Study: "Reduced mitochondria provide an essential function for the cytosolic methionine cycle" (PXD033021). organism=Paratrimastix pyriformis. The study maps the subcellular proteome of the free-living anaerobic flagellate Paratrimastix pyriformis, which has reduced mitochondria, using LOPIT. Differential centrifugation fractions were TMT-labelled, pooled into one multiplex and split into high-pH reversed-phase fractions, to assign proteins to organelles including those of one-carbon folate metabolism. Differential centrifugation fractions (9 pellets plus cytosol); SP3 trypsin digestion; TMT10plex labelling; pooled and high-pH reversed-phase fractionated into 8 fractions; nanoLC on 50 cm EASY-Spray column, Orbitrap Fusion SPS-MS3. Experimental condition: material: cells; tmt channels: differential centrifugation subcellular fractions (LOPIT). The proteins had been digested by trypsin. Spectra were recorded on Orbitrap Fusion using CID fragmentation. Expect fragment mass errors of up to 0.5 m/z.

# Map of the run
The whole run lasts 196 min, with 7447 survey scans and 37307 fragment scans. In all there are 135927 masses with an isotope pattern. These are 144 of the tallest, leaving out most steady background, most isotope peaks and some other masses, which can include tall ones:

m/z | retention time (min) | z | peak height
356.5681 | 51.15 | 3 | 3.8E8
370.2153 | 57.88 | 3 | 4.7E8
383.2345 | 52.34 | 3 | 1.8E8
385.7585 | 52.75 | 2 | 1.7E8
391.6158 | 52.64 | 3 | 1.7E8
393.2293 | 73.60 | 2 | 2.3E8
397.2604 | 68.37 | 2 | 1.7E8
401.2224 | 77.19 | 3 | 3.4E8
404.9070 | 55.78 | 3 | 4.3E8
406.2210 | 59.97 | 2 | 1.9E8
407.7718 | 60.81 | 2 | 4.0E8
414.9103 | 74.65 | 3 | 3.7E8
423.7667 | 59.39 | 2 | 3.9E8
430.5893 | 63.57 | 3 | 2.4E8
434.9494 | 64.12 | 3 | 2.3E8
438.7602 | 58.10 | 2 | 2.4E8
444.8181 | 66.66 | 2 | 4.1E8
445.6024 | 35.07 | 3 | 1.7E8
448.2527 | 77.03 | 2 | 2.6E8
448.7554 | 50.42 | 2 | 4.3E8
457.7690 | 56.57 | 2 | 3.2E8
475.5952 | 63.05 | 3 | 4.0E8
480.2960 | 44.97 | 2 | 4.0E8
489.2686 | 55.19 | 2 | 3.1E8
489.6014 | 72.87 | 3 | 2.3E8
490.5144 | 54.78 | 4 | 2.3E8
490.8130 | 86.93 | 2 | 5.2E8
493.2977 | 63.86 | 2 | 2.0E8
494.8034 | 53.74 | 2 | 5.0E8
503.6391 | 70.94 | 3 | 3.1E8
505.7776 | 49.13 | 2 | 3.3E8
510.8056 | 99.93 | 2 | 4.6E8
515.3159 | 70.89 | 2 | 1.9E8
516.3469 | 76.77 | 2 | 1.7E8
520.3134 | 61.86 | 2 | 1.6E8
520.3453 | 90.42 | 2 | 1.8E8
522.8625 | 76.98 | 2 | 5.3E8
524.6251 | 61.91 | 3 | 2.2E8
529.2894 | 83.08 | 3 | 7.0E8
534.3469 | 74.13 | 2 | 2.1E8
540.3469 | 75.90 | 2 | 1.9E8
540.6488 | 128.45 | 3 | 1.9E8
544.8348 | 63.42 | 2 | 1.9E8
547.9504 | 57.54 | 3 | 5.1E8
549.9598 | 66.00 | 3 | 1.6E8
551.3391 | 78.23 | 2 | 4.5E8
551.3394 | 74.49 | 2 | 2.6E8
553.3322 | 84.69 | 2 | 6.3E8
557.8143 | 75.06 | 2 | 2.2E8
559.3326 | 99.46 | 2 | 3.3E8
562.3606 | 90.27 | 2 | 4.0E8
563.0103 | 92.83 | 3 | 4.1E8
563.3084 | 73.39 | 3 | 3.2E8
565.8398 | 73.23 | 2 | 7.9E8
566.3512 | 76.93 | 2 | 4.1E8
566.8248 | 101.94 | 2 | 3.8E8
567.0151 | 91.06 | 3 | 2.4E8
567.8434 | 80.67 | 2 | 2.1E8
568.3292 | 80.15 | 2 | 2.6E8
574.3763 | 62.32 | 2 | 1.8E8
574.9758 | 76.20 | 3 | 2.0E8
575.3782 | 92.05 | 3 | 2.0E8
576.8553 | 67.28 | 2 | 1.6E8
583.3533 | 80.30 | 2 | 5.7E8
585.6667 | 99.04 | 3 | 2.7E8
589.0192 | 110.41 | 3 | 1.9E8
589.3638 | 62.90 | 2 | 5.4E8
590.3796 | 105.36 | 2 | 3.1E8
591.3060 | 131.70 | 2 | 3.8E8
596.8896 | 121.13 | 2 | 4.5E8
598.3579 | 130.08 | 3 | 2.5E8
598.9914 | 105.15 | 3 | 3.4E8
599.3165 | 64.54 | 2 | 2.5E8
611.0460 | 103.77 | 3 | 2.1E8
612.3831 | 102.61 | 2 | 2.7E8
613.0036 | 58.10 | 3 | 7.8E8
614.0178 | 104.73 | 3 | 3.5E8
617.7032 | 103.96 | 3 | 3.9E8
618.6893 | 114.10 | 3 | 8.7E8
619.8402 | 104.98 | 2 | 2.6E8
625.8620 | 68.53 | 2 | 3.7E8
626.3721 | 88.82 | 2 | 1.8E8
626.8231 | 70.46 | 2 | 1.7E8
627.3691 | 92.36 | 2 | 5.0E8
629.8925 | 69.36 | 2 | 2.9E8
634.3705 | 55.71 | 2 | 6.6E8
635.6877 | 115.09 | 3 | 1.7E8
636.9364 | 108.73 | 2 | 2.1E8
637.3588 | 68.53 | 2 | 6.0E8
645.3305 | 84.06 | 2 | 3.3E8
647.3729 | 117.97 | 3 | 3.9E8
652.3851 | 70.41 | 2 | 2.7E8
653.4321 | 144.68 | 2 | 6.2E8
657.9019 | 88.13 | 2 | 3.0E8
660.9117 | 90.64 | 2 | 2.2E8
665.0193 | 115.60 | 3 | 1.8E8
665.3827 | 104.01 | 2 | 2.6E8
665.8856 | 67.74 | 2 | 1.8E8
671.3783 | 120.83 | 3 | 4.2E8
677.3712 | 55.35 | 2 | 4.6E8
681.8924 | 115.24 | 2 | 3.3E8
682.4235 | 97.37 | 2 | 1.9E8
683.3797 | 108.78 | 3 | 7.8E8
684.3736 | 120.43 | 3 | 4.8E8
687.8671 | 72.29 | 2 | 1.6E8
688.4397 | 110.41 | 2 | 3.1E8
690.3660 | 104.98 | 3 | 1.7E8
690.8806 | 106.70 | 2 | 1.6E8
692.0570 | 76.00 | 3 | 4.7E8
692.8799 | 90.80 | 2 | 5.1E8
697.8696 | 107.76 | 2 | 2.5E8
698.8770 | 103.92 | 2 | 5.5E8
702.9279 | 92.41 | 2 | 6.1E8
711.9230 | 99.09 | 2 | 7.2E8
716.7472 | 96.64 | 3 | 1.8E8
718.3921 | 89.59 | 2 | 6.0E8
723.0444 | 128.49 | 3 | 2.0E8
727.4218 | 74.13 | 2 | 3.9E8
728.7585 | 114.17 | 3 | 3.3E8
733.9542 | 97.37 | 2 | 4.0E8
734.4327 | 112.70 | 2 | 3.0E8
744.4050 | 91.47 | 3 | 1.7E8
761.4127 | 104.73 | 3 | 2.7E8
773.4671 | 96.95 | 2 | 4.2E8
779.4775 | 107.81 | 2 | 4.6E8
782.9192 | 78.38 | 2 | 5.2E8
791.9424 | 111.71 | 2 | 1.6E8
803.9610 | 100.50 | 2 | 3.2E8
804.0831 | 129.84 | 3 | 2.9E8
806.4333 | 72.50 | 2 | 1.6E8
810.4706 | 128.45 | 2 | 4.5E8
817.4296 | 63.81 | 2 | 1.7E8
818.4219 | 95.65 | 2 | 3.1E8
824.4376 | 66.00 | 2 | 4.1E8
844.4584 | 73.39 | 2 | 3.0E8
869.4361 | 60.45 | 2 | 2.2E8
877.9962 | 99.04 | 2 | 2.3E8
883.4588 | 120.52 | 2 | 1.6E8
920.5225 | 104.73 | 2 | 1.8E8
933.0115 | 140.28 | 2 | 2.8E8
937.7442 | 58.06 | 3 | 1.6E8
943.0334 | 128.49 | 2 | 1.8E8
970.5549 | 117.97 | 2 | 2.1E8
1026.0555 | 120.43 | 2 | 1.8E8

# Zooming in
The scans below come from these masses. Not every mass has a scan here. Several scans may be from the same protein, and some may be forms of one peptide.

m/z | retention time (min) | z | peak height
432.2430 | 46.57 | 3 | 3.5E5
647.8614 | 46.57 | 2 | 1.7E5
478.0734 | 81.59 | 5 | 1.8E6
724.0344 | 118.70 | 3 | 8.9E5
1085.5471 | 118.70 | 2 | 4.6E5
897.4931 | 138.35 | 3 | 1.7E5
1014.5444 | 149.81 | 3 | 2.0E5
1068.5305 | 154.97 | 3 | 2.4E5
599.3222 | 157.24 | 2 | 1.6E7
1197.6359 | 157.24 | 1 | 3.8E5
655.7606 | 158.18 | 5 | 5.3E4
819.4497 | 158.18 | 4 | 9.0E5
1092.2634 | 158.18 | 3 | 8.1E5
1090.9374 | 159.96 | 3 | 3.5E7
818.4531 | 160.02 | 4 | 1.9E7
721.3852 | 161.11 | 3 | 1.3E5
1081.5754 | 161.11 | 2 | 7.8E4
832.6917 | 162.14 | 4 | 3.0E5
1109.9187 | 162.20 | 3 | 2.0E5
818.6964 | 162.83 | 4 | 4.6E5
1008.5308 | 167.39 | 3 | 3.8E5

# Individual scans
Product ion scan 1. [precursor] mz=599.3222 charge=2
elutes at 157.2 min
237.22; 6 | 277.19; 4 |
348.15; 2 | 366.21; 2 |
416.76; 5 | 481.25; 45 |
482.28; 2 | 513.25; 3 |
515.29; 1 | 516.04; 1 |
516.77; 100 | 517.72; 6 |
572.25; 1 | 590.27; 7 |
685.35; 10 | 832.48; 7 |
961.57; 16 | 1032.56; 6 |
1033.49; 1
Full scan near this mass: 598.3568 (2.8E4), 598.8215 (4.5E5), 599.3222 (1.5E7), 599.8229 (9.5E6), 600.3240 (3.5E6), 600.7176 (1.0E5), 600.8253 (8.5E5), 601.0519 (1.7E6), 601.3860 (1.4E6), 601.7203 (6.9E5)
Ion assignments:
- y(2), 237.22
- y(3), 366.21
- y(4), 513.25
- b(3), 572.25
- b(4), 685.35
- b(5), 832.48
- b(6), 961.57
- b(7), 1032.56
- y(3)-H2O, 348.15
- precursor-H2O++, 590.27
- b(7) isotope, 1033.49
Putative peptide: [TMT6plex]-VNEIFEAF - 99%
Protein: Acetyl-CoA synthetase (PAPYR_1269, A0ABQ8UX06)

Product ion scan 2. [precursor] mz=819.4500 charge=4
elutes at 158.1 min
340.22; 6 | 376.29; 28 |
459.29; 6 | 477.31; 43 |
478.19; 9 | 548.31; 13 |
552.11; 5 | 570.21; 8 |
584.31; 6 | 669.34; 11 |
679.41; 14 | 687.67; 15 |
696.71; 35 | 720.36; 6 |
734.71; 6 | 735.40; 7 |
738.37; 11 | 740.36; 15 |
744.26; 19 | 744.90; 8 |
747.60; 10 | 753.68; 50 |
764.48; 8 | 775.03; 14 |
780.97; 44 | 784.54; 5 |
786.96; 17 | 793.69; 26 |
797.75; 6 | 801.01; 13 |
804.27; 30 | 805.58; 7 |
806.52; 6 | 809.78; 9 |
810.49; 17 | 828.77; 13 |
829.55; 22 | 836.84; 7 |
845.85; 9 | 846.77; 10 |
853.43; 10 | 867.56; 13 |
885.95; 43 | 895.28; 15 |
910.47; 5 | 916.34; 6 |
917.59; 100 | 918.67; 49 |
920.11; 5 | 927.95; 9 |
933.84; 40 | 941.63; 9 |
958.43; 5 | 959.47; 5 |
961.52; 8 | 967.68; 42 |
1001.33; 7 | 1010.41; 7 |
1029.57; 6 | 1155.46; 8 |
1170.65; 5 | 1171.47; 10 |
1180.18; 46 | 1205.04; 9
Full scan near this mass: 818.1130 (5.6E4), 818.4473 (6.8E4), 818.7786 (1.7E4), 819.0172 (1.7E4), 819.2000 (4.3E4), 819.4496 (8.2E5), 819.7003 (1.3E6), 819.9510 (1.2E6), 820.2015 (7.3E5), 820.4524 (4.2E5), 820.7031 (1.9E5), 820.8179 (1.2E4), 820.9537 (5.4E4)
Ion assignments:
- y(1), 376.29
- y(2), 477.31
- y(3), 548.31
- y(4), 738.37
- y(5), 867.56
- y(10)++, 696.71
- y(11)++, 753.68
- y(13)++, 845.85
- y(14)++, 895.28
- b(4), 584.31
- b(5), 747.60
- b(7), 917.59
- b(12)++, 679.41
- b(13)++, 744.26
- b(14)++, 793.69
- b(22)++, 1205.04
- y(4)-H2O, 720.36
- y(20)-H2O++, 1170.65
- b(14)-H2O++, 784.54
- b(16)++ or y(14)-H2O++, 885.95
- y(2) isotope, 478.19
- b(7) isotope, 918.67
Putative peptide: [TMT6plex]-VLAAYGLPGGQTEVALNPEQAVEW[Trp->Kynurenin]ATK[TMT6plex] - 90%
Protein: Acetyl-CoA synthetase (PAPYR_1269, A0ABQ8UX06)

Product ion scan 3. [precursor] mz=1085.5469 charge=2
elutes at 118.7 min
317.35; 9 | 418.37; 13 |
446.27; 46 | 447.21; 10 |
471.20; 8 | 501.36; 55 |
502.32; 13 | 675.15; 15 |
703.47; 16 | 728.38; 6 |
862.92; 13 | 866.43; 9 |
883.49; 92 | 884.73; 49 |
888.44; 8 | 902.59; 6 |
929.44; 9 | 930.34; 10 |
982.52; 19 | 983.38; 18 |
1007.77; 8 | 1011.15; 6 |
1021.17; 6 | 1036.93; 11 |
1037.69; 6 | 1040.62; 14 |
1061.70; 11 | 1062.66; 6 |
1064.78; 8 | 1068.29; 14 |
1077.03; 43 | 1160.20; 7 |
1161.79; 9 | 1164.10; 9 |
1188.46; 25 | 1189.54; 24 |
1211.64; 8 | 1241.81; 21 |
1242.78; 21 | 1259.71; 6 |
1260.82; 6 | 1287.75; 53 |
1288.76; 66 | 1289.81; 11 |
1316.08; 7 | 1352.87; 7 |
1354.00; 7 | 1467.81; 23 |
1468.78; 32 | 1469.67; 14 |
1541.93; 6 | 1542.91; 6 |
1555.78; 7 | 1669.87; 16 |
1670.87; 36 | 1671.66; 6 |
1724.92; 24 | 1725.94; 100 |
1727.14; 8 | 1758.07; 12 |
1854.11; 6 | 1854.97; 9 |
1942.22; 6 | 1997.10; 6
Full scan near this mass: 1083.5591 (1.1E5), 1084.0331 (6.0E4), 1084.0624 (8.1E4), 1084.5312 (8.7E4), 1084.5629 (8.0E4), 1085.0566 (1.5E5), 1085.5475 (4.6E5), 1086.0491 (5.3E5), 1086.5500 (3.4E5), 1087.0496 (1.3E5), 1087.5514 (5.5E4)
Ion assignments:
- y(5), 501.36
- y(9), 883.49
- y(10), 982.52
- y(12), 1241.81
- y(14), 1467.81
- y(16), 1724.92
- y(16)++, 862.92
- b(2), 446.27
- b(4), 703.47
- b(6), 929.44
- b(8), 1188.46
- b(9), 1287.75
- b(13), 1669.87
- y(9)-NH3, 866.43
- y(11)-NH3, 1064.78
- y(13)-H2O, 1352.87
- a(2), 418.37
- a(7), 1061.70
- a(9), 1259.71
- y(3) or b(1), 317.35
- b(2) isotope, 447.21
- y(5) isotope, 502.32
Putative peptide: [TMT6plex]-SEPC[Carbamidomethyl]PEC[Carbamidomethyl]VVPGLDLAAAR - 90%
Protein: Acetyl-CoA synthetase (PAPYR_1269, A0ABQ8UX06)

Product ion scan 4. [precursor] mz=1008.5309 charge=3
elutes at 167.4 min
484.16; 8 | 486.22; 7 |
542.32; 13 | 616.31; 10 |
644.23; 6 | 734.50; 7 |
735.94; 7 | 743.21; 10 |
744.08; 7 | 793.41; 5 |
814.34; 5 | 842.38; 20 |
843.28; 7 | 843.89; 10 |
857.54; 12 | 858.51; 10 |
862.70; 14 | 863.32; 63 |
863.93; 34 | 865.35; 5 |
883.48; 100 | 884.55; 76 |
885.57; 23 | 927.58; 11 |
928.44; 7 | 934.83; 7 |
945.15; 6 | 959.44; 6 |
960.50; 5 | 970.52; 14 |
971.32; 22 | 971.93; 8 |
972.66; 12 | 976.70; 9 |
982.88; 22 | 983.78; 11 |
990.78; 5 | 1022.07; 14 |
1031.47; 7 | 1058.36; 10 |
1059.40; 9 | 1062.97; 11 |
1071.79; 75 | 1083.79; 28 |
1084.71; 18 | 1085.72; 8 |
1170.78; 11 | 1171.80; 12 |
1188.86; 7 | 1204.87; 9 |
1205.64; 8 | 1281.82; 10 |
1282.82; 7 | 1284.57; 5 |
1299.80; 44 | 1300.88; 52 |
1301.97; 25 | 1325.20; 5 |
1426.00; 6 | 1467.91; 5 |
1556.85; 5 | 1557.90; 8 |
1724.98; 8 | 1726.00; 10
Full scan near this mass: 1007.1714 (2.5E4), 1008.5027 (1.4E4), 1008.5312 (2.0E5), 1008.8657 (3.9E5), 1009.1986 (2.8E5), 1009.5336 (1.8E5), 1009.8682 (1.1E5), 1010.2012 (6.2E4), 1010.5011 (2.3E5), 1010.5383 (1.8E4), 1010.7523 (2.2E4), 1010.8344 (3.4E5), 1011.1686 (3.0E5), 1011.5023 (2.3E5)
Against scan 3, the neutral mass is about 853.49 Da heavier. Recurring here: that scan's y(9), y(14), y(16) and y(16)++. Moved by the same mass: that scan's b(2) to 1299.80 (b(10) here), b(4) to 1556.85 (b(12) here).
Ion assignments:
- y(6), 616.31
- y(9), 883.48
- y(14), 1467.91
- y(14)++, 734.50
- y(15)++, 814.34
- y(16), 1724.98
- y(16)++, 863.32
- y(17)++, 927.58
- y(18)++, 971.32
- b(6), 857.54
- b(7), 970.52
- b(8), 1083.79
- b(9), 1170.78
- b(10), 1299.80
- b(12), 1556.85
- b(15)++, 971.93
- b(20)++, 1204.87
- b(10)-H2O, 1281.82
- b(8) isotope, 1084.71
- y(16) isotope, 1726.00
Putative peptide: [TMT6plex]-ATELVNLLSEPC[Carbamidomethyl]PEC[Carbamidomethyl]VVPGLDLAAAR - 90%
Protein: Acetyl-CoA synthetase (PAPYR_1269, A0ABQ8UX06)

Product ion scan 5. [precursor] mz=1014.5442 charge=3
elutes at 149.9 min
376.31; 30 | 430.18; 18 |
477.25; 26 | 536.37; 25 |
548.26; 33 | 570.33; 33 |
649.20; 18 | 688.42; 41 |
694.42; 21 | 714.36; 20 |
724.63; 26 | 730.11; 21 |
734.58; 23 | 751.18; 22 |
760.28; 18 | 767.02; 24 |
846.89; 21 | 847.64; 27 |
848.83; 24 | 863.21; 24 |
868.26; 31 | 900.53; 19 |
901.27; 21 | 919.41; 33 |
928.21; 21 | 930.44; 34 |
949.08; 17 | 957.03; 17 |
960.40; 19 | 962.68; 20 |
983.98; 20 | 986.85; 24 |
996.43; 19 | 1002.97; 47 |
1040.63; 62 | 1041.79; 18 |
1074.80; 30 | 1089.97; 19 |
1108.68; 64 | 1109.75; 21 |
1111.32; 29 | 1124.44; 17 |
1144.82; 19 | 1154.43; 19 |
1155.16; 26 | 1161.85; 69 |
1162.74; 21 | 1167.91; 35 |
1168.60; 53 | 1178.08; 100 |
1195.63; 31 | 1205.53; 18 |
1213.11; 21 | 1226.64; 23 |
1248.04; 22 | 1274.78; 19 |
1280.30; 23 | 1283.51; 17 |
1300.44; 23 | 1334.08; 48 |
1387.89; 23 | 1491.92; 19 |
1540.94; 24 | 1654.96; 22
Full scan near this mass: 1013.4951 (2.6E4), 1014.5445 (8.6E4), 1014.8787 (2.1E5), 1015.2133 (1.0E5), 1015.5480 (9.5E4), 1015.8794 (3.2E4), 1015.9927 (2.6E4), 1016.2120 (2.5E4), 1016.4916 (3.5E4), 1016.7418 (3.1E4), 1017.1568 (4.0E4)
Relative to scan 2, this peptide measures about 233.16 Da lighter. Recurring here: that scan's y(1), y(2) and y(3).
Ion assignments:
- y(1), 376.31
- y(2), 477.25
- y(3), 548.26
- y(4), 734.58
- y(6), 962.68
- y(8), 1161.85
- y(10), 1387.89
- y(10)++, 694.42
- y(20)++, 1178.08
- b(7), 688.42
- b(15)++, 714.36
- b(16), 1540.94
- b(17), 1654.96
- b(21)++, 1040.63
- b(22)++, 1089.97
- b(24)++, 1248.04
- b(25)++, 1283.51
- b(26)++, 1334.08
- y(8) isotope, 1162.74
Putative peptide: VLAAYGLPGGQTEVALNPEQAVEWATK[TMT6plex] - 90%
Protein: Acetyl-CoA synthetase (PAPYR_1269, A0ABQ8UX06)

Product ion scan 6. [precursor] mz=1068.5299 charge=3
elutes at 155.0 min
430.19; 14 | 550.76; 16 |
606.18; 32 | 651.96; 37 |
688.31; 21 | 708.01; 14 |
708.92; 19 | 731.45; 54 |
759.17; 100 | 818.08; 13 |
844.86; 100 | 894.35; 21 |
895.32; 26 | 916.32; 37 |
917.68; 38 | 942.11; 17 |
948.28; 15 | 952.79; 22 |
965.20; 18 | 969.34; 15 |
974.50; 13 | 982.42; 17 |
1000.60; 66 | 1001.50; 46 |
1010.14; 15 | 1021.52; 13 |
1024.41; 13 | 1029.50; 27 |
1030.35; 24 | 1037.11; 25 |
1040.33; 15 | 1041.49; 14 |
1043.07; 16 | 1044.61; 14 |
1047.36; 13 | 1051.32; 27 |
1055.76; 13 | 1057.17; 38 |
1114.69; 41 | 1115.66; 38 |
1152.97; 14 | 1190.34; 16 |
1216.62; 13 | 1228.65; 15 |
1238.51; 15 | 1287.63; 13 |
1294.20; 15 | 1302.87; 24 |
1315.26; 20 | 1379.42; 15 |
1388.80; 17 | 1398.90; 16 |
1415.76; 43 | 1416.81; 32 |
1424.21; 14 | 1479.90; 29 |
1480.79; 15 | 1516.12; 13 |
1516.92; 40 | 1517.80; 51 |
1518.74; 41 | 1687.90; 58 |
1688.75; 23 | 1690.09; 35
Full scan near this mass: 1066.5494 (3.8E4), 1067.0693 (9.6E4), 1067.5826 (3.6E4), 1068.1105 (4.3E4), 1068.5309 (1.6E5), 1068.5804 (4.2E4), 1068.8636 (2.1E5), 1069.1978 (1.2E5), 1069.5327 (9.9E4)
Ion assignments:
- y(4), 430.19
- y(7), 731.45
- y(10), 1000.60
- y(12), 1216.62
- y(16), 1687.90
- y(16)++, 844.86
- y(17)++, 895.32
- b(7), 916.32
- b(8), 1029.50
- b(10), 1302.87
- b(11), 1415.76
- b(12), 1516.92
- b(12)++, 759.17
- b(26)++, 1479.90
- b(22)++ or y(24)++, 1287.63
- y(10) isotope, 1001.50
- b(11) isotope, 1416.81
- y(16) isotope, 1688.75
Putative peptide: [TMT6plex]-DANTDAVLC[Carbamidomethyl]ILTPQDMTN[Deamidated]PTATAEAIAR - 75% / [TMT6plex]-DANTDAVLC[Carbamidomethyl]ILTPQ[Deamidated]DMTNPTATAEAIAR - 5% / [TMT6plex]-DAN[Deamidated]TDAVLC[Carbamidomethyl]ILTPQDMTNPTATAEAIAR - 5%
Localization is not certain.
Protein: Acetyl-CoA synthetase (PAPYR_1269, A0ABQ8UX06)

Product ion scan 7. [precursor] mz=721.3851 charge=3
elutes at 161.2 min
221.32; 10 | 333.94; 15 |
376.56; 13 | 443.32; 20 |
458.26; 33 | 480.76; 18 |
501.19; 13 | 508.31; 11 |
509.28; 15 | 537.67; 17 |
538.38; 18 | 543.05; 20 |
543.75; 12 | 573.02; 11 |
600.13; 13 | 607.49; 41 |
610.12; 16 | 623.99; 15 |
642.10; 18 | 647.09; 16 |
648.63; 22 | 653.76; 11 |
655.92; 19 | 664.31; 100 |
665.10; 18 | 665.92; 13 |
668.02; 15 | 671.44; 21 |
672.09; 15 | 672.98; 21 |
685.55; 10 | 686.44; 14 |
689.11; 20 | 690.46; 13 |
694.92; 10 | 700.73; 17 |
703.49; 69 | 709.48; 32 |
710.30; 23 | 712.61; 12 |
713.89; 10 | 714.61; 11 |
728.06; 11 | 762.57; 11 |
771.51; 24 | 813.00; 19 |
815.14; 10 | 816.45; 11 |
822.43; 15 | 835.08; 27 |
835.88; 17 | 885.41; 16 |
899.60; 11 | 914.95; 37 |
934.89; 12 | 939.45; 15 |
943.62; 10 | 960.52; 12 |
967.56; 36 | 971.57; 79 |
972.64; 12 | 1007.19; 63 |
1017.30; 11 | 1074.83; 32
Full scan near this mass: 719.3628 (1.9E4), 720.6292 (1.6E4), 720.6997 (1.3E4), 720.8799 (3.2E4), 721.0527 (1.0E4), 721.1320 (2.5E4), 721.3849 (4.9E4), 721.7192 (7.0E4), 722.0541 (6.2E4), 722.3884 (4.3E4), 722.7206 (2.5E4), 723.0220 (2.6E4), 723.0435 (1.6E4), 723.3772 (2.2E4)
Ion assignments:
- b(7), 960.52
- b(12)++, 664.31
- b(14)++, 771.51
- b(17)++, 914.95
- b(18)++, 971.57
- b(19)++, 1007.19
Putative peptide: [TMT6plex]-MTIVTNAGGPGVLTTDALAM - 90%
Protein: Acetyl-CoA synthetase (PAPYR_1269, A0ABQ8UX06)

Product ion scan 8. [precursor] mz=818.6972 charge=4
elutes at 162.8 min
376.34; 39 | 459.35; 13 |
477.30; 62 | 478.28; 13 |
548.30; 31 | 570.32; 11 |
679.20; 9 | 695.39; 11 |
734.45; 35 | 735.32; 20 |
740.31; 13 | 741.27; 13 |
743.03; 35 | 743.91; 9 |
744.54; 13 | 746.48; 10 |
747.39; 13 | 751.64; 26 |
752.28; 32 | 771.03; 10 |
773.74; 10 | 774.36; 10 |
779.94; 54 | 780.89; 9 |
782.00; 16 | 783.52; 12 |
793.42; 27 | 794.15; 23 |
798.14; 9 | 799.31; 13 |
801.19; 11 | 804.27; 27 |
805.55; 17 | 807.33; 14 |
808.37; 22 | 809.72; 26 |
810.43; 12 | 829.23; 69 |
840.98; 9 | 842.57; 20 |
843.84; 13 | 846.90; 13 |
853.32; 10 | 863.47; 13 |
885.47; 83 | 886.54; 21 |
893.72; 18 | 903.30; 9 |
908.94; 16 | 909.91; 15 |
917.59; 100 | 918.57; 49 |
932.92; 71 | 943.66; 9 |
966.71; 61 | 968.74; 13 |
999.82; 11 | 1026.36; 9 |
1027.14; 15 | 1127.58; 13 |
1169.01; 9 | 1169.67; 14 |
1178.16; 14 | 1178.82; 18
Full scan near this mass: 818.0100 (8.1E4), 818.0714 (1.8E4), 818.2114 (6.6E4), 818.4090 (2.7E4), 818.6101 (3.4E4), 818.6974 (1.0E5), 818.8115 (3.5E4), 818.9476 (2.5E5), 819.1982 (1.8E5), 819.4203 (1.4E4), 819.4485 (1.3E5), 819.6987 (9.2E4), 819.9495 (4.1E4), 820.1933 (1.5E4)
Ion assignments:
- y(1), 376.34
- y(2), 477.30
- y(3), 548.30
- y(4), 734.45
- y(5), 863.47
- y(14)++, 893.72
- y(20)++, 1178.16
- b(5), 747.39
- b(7), 917.59
- b(14)++, 793.42
- b(15)++, 829.23
- b(16)++, 885.47
- y(2)-H2O or b(7)++, 459.35
- y(2) isotope, 478.28
- y(4) isotope, 735.32
- b(7) isotope, 918.57
Putative peptide: [TMT6plex]-VLAAYGLPGGQTEVALNPEQ[Deamidated]AVEWATK[TMT6plex] - 45% / [TMT6plex]-VLAAYGLPGGQTEVALN[Deamidated]PEQAVEWATK[TMT6plex] - 40%
Localization is not certain.
Protein: Acetyl-CoA synthetase (PAPYR_1269, A0ABQ8UX06)

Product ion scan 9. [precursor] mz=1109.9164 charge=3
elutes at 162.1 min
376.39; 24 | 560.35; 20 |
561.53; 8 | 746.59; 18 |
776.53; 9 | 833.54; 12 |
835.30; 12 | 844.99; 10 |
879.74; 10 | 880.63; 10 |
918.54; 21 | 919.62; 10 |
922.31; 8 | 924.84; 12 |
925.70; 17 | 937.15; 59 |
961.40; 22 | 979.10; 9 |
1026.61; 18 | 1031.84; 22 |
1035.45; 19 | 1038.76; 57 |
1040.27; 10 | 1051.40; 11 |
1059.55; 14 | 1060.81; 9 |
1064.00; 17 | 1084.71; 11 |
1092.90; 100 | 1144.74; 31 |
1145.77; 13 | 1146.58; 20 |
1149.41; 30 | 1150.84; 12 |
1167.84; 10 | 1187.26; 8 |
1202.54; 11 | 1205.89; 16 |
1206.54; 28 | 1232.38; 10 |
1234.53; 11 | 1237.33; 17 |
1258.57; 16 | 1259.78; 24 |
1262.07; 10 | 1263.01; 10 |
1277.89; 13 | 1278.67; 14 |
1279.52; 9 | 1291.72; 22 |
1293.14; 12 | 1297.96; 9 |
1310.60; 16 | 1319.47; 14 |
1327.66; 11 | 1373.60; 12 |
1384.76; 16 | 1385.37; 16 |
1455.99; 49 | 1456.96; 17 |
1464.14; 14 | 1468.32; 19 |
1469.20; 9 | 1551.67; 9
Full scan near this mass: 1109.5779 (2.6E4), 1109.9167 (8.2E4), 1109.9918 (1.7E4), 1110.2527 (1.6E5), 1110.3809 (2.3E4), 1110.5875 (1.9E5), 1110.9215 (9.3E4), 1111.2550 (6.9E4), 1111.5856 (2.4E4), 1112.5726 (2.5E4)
Ion assignments:
- y(1), 376.39
- y(3), 560.35
- y(5), 746.59
- y(7), 918.54
- y(8), 1031.84
- y(9), 1144.74
- y(10), 1259.78
- y(12), 1455.99
- y(21)++, 1202.54
- y(23)++, 1319.47
- b(6), 925.70
- b(7), 1038.76
- b(9), 1206.54
- b(10), 1277.89
- b(15)++, 937.15
- b(17)++, 1035.45
- b(18)++, 1092.90
- b(19)++, 1149.41
- b(20)++, 1205.89
- b(21)++, 1234.53
- b(22)++, 1291.72
- b(23)++, 1327.66
- b(24)++, 1384.76
- y(3) isotope, 561.53
- y(7) isotope, 919.62
- y(12) isotope, 1456.96
Putative peptide: [TMT6plex]-AEFNSFLPAAWSHANPVDILGDADAIK[TMT6plex] - 99%
Protein: Acetyl-CoA synthetase (PAPYR_1269, A0ABQ8UX06)

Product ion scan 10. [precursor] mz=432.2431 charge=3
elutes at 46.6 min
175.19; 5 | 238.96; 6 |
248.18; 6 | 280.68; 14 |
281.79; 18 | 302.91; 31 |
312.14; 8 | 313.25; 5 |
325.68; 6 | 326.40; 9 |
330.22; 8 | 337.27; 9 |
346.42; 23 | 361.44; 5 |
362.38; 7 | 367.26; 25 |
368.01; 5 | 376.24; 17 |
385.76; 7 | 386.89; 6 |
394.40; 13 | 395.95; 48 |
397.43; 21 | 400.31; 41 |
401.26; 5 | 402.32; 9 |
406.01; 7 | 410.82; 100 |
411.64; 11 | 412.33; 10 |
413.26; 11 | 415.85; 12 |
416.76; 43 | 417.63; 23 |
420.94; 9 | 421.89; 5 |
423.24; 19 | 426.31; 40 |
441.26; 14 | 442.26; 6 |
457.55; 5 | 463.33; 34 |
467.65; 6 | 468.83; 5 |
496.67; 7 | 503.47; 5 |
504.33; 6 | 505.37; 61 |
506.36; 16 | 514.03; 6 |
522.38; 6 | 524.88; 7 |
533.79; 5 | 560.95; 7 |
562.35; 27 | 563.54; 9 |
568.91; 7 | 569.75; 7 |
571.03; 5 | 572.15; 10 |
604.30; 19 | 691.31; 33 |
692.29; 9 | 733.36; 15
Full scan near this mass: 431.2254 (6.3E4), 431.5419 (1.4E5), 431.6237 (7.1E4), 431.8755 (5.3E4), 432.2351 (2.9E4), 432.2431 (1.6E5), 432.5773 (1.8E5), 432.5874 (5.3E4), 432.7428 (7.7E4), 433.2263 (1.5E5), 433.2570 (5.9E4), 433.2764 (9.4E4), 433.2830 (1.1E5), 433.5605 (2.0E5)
Ion assignments:
- y(1), 175.19
- y(3), 463.33
- y(4), 562.35
- y(4)++, 281.79
- y(5), 691.31
- y(5)++, 346.42
- y(6)++, 395.95
- b(2), 505.37
- b(3), 604.30
- b(4), 733.36
- b(4)++, 367.26
- b(5)++, 416.76
- b(7)++, 560.95
- a(1), 330.22
- b(3)++ or y(2), 302.91
- precursor-H2O+++, 426.31
- b(2) isotope, 506.36
- y(4) isotope, 563.54
- y(5) isotope, 692.29
Putative peptide: K[TMT6plex]FVEVC[Carbamidomethyl]QR - 95%
Protein: Acetyl-CoA synthetase (PAPYR_1269, A0ABQ8UX06)

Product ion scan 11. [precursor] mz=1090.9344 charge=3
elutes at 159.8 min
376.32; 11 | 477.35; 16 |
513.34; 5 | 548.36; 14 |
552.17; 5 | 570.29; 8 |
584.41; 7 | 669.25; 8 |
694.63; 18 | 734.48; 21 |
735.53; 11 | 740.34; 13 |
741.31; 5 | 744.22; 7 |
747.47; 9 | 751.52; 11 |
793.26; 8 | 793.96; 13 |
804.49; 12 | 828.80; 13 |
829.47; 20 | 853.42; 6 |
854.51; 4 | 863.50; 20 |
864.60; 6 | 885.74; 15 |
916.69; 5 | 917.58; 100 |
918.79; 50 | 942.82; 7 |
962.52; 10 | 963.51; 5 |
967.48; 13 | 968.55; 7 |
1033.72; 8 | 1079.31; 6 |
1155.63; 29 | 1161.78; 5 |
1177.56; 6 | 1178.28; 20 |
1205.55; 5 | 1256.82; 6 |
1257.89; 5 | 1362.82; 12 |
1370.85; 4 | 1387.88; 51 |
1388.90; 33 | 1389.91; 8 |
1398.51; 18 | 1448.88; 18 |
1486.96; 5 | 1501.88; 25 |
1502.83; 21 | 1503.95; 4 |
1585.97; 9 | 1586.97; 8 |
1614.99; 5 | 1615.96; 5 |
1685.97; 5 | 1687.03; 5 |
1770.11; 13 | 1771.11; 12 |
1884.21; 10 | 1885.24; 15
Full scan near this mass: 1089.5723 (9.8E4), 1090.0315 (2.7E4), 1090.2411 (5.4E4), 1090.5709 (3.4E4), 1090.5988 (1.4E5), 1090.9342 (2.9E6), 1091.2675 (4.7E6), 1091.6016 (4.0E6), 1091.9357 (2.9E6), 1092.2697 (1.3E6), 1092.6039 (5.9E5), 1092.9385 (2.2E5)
Relative to scan 5, this peptide measures about 229.17 Da heavier. Recurring here: scan 5's y(1), y(2), y(3), y(4), y(6), y(8), y(10) and y(10)++. Shifted by that mass, divided by the ion's charge: that scan's b(7) to 917.58, b(15)++ to 828.80, b(16) to 1770.11, b(17) to 1884.21.
Ion assignments:
- y(1), 376.32
- y(2), 477.35
- y(3), 548.36
- y(4), 734.48
- y(5), 863.50
- y(6), 962.52
- y(7), 1033.72
- y(8), 1161.78
- y(10), 1387.88
- y(10)++, 694.63
- y(11), 1501.88
- y(11)++, 751.52
- y(12), 1614.99
- y(13), 1685.97
- y(20)++, 1177.56
- b(3), 513.34
- b(4), 584.41
- b(5), 747.47
- b(6), 804.49
- b(7), 917.58
- b(11), 1256.82
- b(13), 1486.96
- b(13)++, 744.22
- b(14), 1585.97
- b(15)++, 828.80
- b(16), 1770.11
- b(16)++, 885.74
- b(17), 1884.21
- b(17)++, 942.82
- y(4) isotope, 735.53
- y(5) isotope, 864.60
- y(6) isotope, 963.51
- b(11) isotope, 1257.89
- y(10) isotope, 1388.90
- y(11) isotope, 1502.83
- b(14) isotope, 1586.97
- y(12) isotope, 1615.96
- y(13) isotope, 1687.03
- b(16) isotope, 1771.11
- b(17) isotope, 1885.24
Putative peptide: [TMT6plex]-VLAAYGLPGGQTEVALNPEQAVEWATK[TMT6plex] - 99%
Protein: Acetyl-CoA synthetase (PAPYR_1269, A0ABQ8UX06)

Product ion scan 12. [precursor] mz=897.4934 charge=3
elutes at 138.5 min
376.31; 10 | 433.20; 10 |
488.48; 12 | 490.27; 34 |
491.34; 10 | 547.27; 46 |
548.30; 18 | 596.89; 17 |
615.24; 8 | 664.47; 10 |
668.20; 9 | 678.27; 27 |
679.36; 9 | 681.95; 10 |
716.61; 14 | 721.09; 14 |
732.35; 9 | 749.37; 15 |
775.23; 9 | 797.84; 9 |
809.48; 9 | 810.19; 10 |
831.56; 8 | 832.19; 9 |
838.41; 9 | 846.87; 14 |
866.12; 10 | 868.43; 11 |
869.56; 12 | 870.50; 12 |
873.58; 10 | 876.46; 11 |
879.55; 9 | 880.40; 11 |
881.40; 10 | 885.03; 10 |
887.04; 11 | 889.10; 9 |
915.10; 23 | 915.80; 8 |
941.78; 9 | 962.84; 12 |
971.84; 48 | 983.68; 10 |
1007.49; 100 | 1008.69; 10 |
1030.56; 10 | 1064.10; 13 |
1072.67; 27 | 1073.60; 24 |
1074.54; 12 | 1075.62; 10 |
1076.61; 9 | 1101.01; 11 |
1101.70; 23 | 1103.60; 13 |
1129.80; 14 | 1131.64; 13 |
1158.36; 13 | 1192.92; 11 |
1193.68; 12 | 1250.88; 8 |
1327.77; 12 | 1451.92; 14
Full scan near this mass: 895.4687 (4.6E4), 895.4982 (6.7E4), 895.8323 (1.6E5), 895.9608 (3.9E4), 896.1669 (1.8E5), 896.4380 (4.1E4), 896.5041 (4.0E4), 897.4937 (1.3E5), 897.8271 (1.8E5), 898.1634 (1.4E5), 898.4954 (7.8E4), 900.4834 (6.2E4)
Against scan 7, the neutral mass is about 528.32 Da heavier. Recurring here: scan 7's b(12)++, b(17)++, b(18)++ and b(19)++.
Ion assignments:
- y(1), 376.31
- y(2), 433.20
- y(3), 490.27
- y(4), 547.27
- y(5), 678.27
- y(6), 749.37
- y(17)++, 866.12
- b(12), 1327.77
- b(12)++, 664.47
- b(13)++, 721.09
- b(16)++, 879.55
- b(17)++, 915.10
- b(18)++, 971.84
- b(19)++, 1007.49
- b(20)++, 1072.67
- b(21)++, 1101.01
- b(22)++, 1129.80
- b(23)++, 1158.36
- y(9)-H2O, 1030.56
- y(6)-NH3 or y(13)++, 732.35
- y(3) isotope, 491.34
- y(4) isotope, 548.30
- y(5) isotope, 679.36
Putative peptide: [TMT6plex]-MTIVTNAGGPGVLTTDALAMGGGK[TMT6plex] - 99%
Protein: Acetyl-CoA synthetase (PAPYR_1269, A0ABQ8UX06)

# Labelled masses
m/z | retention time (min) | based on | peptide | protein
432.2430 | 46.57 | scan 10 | K[TMT6plex]FVEVC[Carbamidomethyl]QR | Acetyl-CoA synthetase (A0ABQ8UX06)
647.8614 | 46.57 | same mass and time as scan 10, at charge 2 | K[TMT6plex]FVEVC[Carbamidomethyl]QR | Acetyl-CoA synthetase (A0ABQ8UX06)
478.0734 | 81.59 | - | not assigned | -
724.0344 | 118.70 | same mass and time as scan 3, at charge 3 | [TMT6plex]-SEPC[Carbamidomethyl]PEC[Carbamidomethyl]VVPGLDLAAAR | Acetyl-CoA synthetase (A0ABQ8UX06)
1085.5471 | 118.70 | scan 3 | [TMT6plex]-SEPC[Carbamidomethyl]PEC[Carbamidomethyl]VVPGLDLAAAR | Acetyl-CoA synthetase (A0ABQ8UX06)
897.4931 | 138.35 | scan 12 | [TMT6plex]-MTIVTNAGGPGVLTTDALAMGGGK[TMT6plex] | Acetyl-CoA synthetase (A0ABQ8UX06)
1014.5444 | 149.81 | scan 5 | VLAAYGLPGGQTEVALNPEQAVEWATK[TMT6plex] | Acetyl-CoA synthetase (A0ABQ8UX06)
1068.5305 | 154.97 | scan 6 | [TMT6plex]-DANTDAVLC[Carbamidomethyl]ILTPQDMTN[Deamidated]PTATAEAIAR (site uncertain) | Acetyl-CoA synthetase (A0ABQ8UX06)
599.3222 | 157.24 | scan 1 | [TMT6plex]-VNEIFEAF | Acetyl-CoA synthetase (A0ABQ8UX06)
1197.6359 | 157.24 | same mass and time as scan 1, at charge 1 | [TMT6plex]-VNEIFEAF | Acetyl-CoA synthetase (A0ABQ8UX06)
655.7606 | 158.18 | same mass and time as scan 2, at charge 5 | [TMT6plex]-VLAAYGLPGGQTEVALNPEQAVEW[Trp->Kynurenin]ATK[TMT6plex] | Acetyl-CoA synthetase (A0ABQ8UX06)
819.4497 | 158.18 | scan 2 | [TMT6plex]-VLAAYGLPGGQTEVALNPEQAVEW[Trp->Kynurenin]ATK[TMT6plex] | Acetyl-CoA synthetase (A0ABQ8UX06)
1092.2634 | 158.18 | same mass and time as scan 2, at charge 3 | [TMT6plex]-VLAAYGLPGGQTEVALNPEQAVEW[Trp->Kynurenin]ATK[TMT6plex] | Acetyl-CoA synthetase (A0ABQ8UX06)
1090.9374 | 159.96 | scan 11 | [TMT6plex]-VLAAYGLPGGQTEVALNPEQAVEWATK[TMT6plex] | Acetyl-CoA synthetase (A0ABQ8UX06)
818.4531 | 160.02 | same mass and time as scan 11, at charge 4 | [TMT6plex]-VLAAYGLPGGQTEVALNPEQAVEWATK[TMT6plex] | Acetyl-CoA synthetase (A0ABQ8UX06)
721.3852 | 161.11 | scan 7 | [TMT6plex]-MTIVTNAGGPGVLTTDALAM | Acetyl-CoA synthetase (A0ABQ8UX06)
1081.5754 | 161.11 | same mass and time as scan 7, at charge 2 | [TMT6plex]-MTIVTNAGGPGVLTTDALAM | Acetyl-CoA synthetase (A0ABQ8UX06)
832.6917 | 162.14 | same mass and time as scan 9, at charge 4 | [TMT6plex]-AEFNSFLPAAWSHANPVDILGDADAIK[TMT6plex] | Acetyl-CoA synthetase (A0ABQ8UX06)
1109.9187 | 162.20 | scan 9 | [TMT6plex]-AEFNSFLPAAWSHANPVDILGDADAIK[TMT6plex] | Acetyl-CoA synthetase (A0ABQ8UX06)
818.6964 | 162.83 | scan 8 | [TMT6plex]-VLAAYGLPGGQTEVALNPEQ[Deamidated]AVEWATK[TMT6plex] (site uncertain) | Acetyl-CoA synthetase (A0ABQ8UX06)
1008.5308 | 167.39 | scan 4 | [TMT6plex]-ATELVNLLSEPC[Carbamidomethyl]PEC[Carbamidomethyl]VVPGLDLAAAR | Acetyl-CoA synthetase (A0ABQ8UX06)

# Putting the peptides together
- Scans 1, 2, 3, 4, 5, 6, 7, 8, 9, 10, 11 and 12: 9 peptides of Acetyl-CoA synthetase (PAPYR_1269, A0ABQ8UX06). These scans cover residues 354-361, 409-416, 433-456, 466-492, 503-530, 583-608 and 634-660 of its 862 residues.